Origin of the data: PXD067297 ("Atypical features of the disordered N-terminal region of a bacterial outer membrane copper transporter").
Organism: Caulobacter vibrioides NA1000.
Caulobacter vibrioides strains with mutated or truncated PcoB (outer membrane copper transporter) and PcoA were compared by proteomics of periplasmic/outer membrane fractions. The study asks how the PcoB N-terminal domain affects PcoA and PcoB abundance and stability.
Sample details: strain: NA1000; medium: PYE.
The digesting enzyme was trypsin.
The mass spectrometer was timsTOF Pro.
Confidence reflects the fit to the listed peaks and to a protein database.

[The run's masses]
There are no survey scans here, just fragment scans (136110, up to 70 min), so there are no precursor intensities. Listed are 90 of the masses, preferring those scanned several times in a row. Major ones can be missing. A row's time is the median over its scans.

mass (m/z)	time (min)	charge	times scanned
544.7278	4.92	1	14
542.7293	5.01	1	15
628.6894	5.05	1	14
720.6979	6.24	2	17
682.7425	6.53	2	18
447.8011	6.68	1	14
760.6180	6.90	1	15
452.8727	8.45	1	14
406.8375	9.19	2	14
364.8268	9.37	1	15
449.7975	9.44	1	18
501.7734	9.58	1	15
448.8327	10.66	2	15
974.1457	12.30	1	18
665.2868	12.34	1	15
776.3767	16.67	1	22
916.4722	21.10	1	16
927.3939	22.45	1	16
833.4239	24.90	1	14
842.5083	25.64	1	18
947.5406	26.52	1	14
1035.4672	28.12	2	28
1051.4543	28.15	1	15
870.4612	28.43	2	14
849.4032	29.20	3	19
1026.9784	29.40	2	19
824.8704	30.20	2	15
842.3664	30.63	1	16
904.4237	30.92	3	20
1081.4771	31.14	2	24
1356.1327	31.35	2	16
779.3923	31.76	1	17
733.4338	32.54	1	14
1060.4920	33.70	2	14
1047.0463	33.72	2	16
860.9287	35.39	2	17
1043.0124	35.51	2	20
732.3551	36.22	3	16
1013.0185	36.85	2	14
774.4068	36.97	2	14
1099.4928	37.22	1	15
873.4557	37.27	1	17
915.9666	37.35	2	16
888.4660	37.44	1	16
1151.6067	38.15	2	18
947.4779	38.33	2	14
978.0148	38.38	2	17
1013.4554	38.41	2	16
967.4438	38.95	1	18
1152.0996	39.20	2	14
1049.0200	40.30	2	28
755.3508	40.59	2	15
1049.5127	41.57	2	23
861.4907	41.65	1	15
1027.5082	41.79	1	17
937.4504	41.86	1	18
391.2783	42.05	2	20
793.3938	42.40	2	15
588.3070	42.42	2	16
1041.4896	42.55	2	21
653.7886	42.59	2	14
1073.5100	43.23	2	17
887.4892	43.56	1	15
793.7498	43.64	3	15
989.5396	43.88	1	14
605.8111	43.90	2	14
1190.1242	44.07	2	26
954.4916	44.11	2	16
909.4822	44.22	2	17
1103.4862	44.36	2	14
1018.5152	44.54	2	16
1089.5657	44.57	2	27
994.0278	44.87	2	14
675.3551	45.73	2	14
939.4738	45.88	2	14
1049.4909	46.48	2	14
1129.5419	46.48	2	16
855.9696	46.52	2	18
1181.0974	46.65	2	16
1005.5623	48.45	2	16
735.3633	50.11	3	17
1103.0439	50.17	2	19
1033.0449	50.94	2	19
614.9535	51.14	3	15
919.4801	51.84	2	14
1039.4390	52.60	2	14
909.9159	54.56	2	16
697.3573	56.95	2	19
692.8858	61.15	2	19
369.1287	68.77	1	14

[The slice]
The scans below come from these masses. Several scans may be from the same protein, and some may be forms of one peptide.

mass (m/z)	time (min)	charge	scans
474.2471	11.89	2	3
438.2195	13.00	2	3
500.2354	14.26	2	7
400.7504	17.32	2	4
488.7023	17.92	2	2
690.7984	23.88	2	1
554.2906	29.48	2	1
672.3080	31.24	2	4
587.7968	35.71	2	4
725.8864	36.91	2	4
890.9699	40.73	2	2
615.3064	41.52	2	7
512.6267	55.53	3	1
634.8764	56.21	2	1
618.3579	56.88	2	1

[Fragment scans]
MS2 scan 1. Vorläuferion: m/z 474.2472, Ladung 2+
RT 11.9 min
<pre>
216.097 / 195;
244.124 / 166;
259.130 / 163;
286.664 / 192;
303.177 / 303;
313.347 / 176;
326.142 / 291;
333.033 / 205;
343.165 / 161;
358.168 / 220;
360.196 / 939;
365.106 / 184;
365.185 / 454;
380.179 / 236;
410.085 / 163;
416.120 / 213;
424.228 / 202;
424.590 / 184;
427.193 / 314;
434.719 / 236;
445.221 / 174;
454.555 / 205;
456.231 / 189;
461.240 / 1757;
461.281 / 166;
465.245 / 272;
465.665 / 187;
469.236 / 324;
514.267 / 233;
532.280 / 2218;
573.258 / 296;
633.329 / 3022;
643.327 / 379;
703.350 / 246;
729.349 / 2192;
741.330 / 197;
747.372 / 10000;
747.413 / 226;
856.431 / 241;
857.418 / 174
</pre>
Explained peaks: y7 747.372, y6 633.329, y5 532.280, y7-H2O 729.349, y4 461.240, y3 360.196, y7-H2O^2+ 365.185, b5-H2O 469.236, y2 303.177, prec-H2O^2+ 465.245, y5-H2O 514.267, internal-ATGQ 358.168, internal-NT 216.097, y3-NH3 343.165
Leading candidate: TVNTATGQR
Confidence in the match: firm, 99%

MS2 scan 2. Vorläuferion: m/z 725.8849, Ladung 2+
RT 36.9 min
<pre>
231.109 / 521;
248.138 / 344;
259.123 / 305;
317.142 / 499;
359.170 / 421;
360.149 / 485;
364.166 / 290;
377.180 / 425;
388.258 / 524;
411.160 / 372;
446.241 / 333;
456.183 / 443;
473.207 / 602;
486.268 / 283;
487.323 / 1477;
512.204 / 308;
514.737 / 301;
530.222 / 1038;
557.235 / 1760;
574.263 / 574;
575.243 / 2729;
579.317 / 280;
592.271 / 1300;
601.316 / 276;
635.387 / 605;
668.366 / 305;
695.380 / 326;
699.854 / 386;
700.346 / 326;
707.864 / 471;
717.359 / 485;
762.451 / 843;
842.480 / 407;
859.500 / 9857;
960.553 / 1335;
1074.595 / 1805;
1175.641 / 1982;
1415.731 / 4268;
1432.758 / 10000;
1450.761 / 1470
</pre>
Explained peaks: y8 859.500, b5-NH3 575.243, y11 1175.641, y10 1074.595, y4 487.323, prec 1450.761, y9 960.553, b5 592.271, y7 762.451, b5-H2O 574.263, y3 388.258, b3 377.180, b3-H2O 359.170, y8-NH3 842.480, a2 248.138, internal-AFVQ 446.241, y11-H2O^2+ 579.317
Leading candidate: QFTNTPGAFVQLK
Confidence in the match: firm, 99%

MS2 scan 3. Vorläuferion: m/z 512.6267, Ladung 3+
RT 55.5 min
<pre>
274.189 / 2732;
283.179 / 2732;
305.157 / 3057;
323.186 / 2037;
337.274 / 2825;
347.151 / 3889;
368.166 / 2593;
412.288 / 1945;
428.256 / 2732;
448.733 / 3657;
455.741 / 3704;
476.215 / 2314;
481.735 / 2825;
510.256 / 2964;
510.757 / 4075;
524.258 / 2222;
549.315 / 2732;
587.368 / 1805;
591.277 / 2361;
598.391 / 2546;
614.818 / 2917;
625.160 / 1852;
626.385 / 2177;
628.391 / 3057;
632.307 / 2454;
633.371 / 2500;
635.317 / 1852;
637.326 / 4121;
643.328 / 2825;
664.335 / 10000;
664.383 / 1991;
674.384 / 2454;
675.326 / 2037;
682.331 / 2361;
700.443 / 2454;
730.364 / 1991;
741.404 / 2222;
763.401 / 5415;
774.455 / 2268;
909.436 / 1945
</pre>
Explained peaks: y5 664.335, y6 763.401, y7^2+ 455.741, y2-NH3 305.157, b8-NH3^2+ 428.256, y4 549.315, a6 598.391, internal-FVDN 476.215, b6 626.385
Leading candidate: GKDVLLFVDNIFR
Confidence in the match: tentative, 60%

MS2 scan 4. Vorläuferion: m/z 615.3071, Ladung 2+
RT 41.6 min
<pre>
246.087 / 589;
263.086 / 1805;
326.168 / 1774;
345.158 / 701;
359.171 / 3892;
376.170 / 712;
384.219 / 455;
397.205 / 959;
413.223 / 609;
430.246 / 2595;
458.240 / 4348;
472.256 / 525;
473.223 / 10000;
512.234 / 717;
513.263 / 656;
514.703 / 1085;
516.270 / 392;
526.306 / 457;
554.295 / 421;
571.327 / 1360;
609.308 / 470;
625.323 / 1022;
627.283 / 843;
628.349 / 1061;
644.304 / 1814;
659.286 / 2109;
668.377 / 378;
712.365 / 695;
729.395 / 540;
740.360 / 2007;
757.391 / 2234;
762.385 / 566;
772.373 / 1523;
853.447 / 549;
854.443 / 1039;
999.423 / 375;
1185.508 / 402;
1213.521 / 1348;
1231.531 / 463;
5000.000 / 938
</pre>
Explained peaks: y4 473.223, b4 458.240, b3 359.171, a4 430.246, b7 757.391, y6 659.286, b7-NH3 740.360, y2 263.086, internal-PID 326.168, y7 772.373, b5 571.327, b6 628.349, b8 854.443, internal-IGEP 397.205, y3 376.170, internal-MNV 345.158, a7 729.395, b5-NH3 554.295
Leading candidate: IMNVIGEPIDE
Confidence in the match: firm, 99%

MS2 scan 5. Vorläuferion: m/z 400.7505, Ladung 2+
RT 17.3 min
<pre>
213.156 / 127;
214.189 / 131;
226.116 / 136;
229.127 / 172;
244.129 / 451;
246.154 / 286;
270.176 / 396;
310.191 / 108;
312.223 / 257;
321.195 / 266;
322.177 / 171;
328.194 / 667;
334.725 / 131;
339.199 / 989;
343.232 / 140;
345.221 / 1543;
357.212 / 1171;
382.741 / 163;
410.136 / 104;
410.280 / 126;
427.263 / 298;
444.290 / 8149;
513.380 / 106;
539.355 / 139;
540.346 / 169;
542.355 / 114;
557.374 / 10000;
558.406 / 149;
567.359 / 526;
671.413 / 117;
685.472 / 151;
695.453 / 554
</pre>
Explained peaks: y5 557.374, y4 444.290, y3 345.221, b3 357.212, b3-H2O 339.199, y3-NH3 328.194, b2 244.129, y4-NH3 427.263, y2 246.154, y2-NH3 229.127, y5-NH3 540.346, y6 685.472, y6^2+ 343.232, b2-H2O 226.116, y6-NH3^2+ 334.725
Leading candidate: DKLVVAR
Confidence in the match: firm, 99%

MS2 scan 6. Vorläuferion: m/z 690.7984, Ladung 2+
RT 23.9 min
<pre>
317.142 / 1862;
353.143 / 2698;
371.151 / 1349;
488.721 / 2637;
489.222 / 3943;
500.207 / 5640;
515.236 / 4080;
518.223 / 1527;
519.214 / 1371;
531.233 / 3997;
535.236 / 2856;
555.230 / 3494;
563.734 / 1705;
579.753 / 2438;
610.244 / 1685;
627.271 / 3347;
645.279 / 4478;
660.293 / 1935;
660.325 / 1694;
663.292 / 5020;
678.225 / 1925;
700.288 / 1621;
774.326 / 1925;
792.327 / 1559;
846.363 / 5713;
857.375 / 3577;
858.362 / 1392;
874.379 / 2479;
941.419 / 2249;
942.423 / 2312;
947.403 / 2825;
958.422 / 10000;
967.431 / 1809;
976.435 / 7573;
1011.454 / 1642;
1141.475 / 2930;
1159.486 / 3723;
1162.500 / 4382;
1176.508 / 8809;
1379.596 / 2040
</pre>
Explained peaks: y11-H2O 1176.508, b8 846.363, b5-H2O 500.207, y6 663.292, y6-H2O 645.279, b11 1162.500, y5 535.236, b9 947.403, b4-H2O 353.143, internal-PSFAEQ 660.293, y7-H2O 774.326, internal-TNT 317.142, b7-H2O 700.288, y7 792.327, b5 518.223, b4 371.151
Leading candidate: DAPSFAEQTNTAE
Confidence in the match: firm, 99%

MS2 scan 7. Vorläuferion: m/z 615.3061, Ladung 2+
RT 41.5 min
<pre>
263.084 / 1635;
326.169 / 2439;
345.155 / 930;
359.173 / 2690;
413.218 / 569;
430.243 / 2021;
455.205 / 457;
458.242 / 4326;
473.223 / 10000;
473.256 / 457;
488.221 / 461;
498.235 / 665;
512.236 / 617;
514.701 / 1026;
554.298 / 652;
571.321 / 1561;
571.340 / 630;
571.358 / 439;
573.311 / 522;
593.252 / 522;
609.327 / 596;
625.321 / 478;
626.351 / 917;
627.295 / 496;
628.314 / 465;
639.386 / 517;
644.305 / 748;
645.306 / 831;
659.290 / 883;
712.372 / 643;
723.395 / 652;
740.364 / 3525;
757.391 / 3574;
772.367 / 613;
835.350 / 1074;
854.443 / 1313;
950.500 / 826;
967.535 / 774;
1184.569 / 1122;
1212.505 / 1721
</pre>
Same precursor as scan 4 and at about the same time. The peaks in common include scan 4's b4, b5, b7, b8, y2, y4, y6 and y7.
Explained peaks: y4 473.223, b4 458.242, b7 757.391, b7-NH3 740.364, b3 359.173, internal-PID 326.169, y2 263.084, b5 571.321, b8 854.443, y6 659.290, b9-NH3 950.500, b9 967.535, b5-NH3 554.298, y7 772.367, y4-H2O 455.205
Leading candidate: IMNVIGEPIDE
Confidence in the match: firm, 99%

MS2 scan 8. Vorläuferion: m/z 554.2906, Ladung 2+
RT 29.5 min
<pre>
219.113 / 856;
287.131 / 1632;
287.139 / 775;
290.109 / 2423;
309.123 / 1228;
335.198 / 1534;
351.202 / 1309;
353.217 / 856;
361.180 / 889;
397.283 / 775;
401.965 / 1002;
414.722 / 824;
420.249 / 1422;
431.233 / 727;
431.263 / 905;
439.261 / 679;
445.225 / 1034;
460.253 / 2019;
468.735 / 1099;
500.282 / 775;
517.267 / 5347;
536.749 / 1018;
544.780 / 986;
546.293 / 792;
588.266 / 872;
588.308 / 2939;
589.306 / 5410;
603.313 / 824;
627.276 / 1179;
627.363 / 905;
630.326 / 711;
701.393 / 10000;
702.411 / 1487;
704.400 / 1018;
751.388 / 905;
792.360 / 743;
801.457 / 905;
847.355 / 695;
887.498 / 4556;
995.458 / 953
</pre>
Explained peaks: y7 701.393, y5 517.267, y9 887.498, y6 588.308, b3-H2O 290.109, y4 460.253, y7^2+ 351.202, y3 361.180, y2-NH3 287.139, b7-H2O 630.326
Leading candidate: GYSVLAGVGER
Confidence in the match: firm, 99%

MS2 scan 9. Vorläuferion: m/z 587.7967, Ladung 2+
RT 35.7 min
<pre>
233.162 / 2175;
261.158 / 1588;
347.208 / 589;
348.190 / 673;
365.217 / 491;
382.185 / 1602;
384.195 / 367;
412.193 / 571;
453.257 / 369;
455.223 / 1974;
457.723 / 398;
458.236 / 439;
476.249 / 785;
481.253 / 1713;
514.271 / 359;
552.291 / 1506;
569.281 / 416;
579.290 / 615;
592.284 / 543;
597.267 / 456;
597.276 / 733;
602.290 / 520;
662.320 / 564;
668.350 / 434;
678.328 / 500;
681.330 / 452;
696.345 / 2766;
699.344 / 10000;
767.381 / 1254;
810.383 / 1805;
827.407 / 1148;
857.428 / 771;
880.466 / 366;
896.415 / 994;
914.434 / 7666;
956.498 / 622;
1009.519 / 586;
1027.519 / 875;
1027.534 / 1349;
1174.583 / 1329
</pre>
Explained peaks: y6 699.344, y8 914.434, a2 233.162, y4 455.223, y7-NH3 810.383, internal-PFHV 481.253, internal-PFH 382.185, b2 261.158, internal-PFHVA 552.291, b9 1027.534, prec 1174.583, y7 827.407, y8-H2O 896.415, y9 1027.519, b4 476.249, b7 857.428, b3 348.190, b8 956.498, b9-H2O 1009.519, y5 602.290, y6-H2O 681.330, b4-H2O 458.236, y8^2+ 457.723, b9^2+ 514.271
Leading candidate: FLSQPFHVAE
Confidence in the match: firm, 99%

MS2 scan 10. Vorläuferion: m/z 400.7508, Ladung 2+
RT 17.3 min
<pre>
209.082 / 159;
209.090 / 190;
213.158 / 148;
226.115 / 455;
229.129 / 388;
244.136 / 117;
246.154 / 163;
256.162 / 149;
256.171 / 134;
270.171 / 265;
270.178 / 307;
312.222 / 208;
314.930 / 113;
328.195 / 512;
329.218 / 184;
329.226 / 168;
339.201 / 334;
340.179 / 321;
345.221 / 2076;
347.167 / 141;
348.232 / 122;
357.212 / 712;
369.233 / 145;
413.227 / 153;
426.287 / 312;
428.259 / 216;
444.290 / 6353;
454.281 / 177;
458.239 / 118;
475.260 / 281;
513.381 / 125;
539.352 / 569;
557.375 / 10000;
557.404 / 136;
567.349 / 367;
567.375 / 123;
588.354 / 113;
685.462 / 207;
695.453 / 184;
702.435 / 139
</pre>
The same precursor as scan 5 and at about the same time. Shared peaks include that scan's b3, y2, y3, y4, y5 and y6.
Explained peaks: y5 557.375, y4 444.290, y3 345.221, b3 357.212, y3-NH3 328.195, b2-H2O 226.115, y2-NH3 229.129, b3-H2O 339.201, b3-NH3 340.179, internal-VVA 270.178, y6 685.462, a3 329.218, y2 246.154, internal-LV 213.158
Leading candidate: DKLVVAR
Confidence in the match: firm, 99%

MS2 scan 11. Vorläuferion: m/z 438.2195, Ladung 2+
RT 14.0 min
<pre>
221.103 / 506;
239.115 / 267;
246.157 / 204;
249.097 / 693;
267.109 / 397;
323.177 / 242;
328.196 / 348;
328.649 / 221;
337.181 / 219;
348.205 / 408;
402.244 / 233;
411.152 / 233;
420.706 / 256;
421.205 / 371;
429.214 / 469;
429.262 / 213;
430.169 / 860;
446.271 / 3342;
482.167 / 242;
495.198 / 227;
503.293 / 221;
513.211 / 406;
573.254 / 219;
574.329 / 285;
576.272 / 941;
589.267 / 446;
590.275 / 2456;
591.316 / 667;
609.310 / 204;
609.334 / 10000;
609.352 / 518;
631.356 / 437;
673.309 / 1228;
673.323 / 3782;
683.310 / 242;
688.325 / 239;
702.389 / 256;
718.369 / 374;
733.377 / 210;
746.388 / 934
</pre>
Explained peaks: y5 609.334, y4 446.271, y6 746.388, b3 430.169, b2-H2O 249.097, y5-H2O 591.316, prec-H2O^2+ 429.214, b4-H2O 513.211, b2 267.109, y3-NH3 328.196, a2 239.115, b6-H2O 683.310, y2 246.157
Leading candidate: EHYTVAR
Confidence in the match: good, 95%

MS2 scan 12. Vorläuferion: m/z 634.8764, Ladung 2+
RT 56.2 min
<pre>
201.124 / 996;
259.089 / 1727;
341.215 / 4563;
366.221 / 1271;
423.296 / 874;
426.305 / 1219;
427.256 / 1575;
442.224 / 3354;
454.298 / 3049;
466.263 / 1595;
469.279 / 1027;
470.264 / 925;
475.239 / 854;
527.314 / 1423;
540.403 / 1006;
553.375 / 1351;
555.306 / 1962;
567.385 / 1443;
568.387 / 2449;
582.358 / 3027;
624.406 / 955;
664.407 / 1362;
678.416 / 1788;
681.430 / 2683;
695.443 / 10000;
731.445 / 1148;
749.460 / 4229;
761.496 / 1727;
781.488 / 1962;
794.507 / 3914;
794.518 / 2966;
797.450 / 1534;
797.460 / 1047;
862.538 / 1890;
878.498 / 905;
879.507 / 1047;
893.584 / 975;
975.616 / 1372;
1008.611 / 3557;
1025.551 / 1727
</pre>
Explained peaks: b7 695.443, b3 341.215, b10 1008.611, b4 454.298, b8 794.518, b7-NH3 678.416, internal-VVDI 427.256, y8-H2O 797.450, b5 567.385, a4 426.305, b9 893.584, b6 624.406, y4 475.239
Leading candidate: LVQIIGAVVDIE
Confidence in the match: firm, 99%

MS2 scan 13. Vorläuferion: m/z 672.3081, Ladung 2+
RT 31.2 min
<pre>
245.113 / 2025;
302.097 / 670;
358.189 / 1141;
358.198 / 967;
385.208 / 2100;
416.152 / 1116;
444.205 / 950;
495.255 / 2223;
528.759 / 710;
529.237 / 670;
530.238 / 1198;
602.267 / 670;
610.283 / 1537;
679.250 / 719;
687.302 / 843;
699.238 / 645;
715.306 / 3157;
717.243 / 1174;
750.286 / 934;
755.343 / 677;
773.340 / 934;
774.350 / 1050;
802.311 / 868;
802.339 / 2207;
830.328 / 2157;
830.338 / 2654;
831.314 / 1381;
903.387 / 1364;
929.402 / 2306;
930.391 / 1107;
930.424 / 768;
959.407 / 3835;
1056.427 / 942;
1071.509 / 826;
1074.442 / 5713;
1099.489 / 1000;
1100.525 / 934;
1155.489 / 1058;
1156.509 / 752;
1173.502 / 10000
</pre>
Explained peaks: y10 1173.502, y9 1074.442, y8 959.407, y4 495.255, b4 385.208, y2 245.113, y5 610.283, internal-YDH 416.152, y10-H2O 1155.489, b10 1099.489, y3 358.198, y9-H2O 1056.427, y6 773.340, a10 1071.509, y6-H2O 755.343, internal-DGE 302.097, internal-YDHL 529.237
Leading candidate: GIVDGEYDHLPE
Confidence in the match: firm, 99%

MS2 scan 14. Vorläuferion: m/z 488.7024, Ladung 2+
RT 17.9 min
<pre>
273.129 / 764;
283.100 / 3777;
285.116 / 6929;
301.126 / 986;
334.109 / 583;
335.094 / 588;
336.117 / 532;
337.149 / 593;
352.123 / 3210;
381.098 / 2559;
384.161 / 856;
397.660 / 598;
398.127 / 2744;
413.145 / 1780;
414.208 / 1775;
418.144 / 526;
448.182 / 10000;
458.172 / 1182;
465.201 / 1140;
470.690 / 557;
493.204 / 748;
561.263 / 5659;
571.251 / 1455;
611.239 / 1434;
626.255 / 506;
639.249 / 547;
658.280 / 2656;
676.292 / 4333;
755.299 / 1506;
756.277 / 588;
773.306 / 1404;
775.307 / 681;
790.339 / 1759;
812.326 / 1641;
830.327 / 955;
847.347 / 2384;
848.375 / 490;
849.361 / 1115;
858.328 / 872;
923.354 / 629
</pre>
Explained peaks: y3 448.182, y2 285.116, y4 561.263, y5 676.292, b3-H2O 283.100, b4-H2O 398.127, y5-H2O 658.280, y7 847.347, internal-LYH 414.208, y6 790.339, b7-NH3 812.326, y6-NH3 773.306, internal-YH 301.126, y7-NH3 830.327
Leading candidate: EGNDLYHE
Confidence in the match: firm, 99%

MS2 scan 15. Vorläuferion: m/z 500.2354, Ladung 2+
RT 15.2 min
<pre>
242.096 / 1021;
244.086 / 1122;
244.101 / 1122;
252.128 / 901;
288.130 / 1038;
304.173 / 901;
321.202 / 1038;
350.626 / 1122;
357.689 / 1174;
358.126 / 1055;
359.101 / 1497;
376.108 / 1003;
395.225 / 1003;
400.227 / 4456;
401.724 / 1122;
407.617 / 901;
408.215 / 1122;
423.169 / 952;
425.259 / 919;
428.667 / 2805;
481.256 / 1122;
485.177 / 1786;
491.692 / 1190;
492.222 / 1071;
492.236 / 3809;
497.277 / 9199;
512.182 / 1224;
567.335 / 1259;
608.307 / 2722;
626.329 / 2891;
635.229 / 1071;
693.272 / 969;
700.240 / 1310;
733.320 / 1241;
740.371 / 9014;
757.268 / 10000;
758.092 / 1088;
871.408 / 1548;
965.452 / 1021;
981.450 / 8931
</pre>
Explained peaks: y5 497.277, y7 740.371, y4 400.227, y6 626.329, y6-H2O 608.307, b4-H2O 485.177, y8 871.408, b2-H2O 242.096
Leading candidate: QMNEPPGAR
Confidence in the match: firm, 99%

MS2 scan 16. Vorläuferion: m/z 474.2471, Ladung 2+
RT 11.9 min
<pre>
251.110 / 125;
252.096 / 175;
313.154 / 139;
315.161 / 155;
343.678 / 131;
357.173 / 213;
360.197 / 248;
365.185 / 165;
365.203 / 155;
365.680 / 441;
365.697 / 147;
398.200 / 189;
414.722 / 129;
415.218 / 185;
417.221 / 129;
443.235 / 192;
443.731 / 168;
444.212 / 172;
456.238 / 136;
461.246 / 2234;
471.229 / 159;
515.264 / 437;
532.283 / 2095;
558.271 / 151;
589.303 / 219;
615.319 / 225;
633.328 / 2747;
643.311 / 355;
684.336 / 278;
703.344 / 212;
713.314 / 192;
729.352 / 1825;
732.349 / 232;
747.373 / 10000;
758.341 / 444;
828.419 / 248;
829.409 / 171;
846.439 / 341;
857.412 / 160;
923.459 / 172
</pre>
Same precursor as scan 1 and at about the same time. Shared peaks include scan 1's y3, y4, y5, y6 and y7.
Explained peaks: y7 747.373, y6 633.328, y4 461.246, y5 532.283, y7-H2O 729.352, y7-NH3^2+ 365.680, y8 846.439, y3 360.197, y8-H2O 828.419, y6-H2O 615.319, y4-H2O 443.235, b4-H2O 398.200, y4-NH3 444.212, y8-NH3 829.409, y7-H2O^2+ 365.185, b3 315.161, y8-H2O^2+ 414.722
Leading candidate: TVNTATGQR
Confidence in the match: firm, 99%

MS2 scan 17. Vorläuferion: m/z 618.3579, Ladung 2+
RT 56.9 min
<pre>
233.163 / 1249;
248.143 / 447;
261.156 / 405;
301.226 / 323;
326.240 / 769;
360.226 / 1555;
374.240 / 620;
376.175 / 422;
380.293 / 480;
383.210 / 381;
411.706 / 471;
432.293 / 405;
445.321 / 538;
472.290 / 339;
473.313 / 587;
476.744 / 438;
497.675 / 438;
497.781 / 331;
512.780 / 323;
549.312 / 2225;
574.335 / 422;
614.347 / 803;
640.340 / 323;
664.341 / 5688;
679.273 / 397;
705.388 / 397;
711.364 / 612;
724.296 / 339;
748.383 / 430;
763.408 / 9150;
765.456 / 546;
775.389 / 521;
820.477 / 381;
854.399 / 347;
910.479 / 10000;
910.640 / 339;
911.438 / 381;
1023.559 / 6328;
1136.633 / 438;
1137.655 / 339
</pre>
Explained peaks: y7 910.479, y6 763.408, y8 1023.559, y5 664.341, y4 549.312, internal-LFV 360.226, b3 326.240, internal-LLF 374.240, b4 473.313, y9 1136.633
Leading candidate: VLLFVDNIFR
Confidence in the match: firm, 99%

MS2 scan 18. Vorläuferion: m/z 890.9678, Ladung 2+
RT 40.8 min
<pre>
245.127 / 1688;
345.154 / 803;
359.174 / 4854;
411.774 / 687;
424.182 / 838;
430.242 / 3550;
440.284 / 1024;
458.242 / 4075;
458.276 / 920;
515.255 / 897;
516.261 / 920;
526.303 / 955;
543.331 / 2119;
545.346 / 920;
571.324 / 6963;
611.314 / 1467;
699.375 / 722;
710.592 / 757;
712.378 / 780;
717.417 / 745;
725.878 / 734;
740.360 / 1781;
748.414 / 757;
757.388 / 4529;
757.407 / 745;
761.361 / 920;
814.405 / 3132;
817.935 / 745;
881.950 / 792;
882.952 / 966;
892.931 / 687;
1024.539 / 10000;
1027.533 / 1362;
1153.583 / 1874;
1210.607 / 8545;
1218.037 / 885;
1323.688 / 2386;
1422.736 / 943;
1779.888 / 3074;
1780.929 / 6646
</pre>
Compared with scan 4, the neutral mass is about 551.32 Da heavier. Shared peaks include scan 4's b3, b4, b5 and b7. Moved by the same mass: that scan's y2 to 814.405 (y7 here), y4 to 1024.539 (y9 here), y6 to 1210.607 (y11 here), y7 to 1323.688 (y12 here).
Explained peaks: y9 1024.539, y11 1210.607, b5 571.324, prec 1780.929, b3 359.174, b7 757.388, b4 458.242, y7 814.405, y12 1323.688, a5 543.331, y10 1153.583, b7-NH3 740.360, b6-NH3 611.314, prec-H2O^2+ 881.950, y6 699.375
Leading candidate: IMNVIGEPIDEQGPIR
Confidence in the match: good, 90%

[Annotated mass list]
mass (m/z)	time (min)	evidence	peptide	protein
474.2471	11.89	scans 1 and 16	TVNTATGQR	atpD
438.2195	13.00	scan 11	EHYTVAR	atpD
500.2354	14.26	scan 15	QMNEPPGAR	atpD
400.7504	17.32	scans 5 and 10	DKLVVAR	atpD
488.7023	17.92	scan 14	EGNDLYHE	atpD
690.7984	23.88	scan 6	DAPSFAEQTNTAE	atpD
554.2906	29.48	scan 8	GYSVLAGVGER	atpD
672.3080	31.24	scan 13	GIVDGEYDHLPE	atpD
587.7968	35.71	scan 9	FLSQPFHVAE	atpD
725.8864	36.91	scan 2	QFTNTPGAFVQLK	atpD
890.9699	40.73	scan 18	IMNVIGEPIDEQGPIR	atpD
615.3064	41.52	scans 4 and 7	IMNVIGEPIDE	atpD
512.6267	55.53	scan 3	GKDVLLFVDNIFR (uncertain)	atpD, if the peptide is right
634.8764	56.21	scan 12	LVQIIGAVVDIE	atpD
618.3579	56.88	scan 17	VLLFVDNIFR	atpD

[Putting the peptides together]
- Scans 1, 2, 4, 5, 6, 7, 8, 9, 10, 11, 12, 13, 14, 15, 16, 17 and 18: 14 peptides of ATP synthase subunit beta (atpD, Q9A2V9). These scans cover residues 67-78, 92-100, 150-165, 175-187, 235-245, 248-255, 283-291, 313-322, 428-434, 462-468, 475-497 and 505-516 of its 539 residues. Scan 3 may belong here too.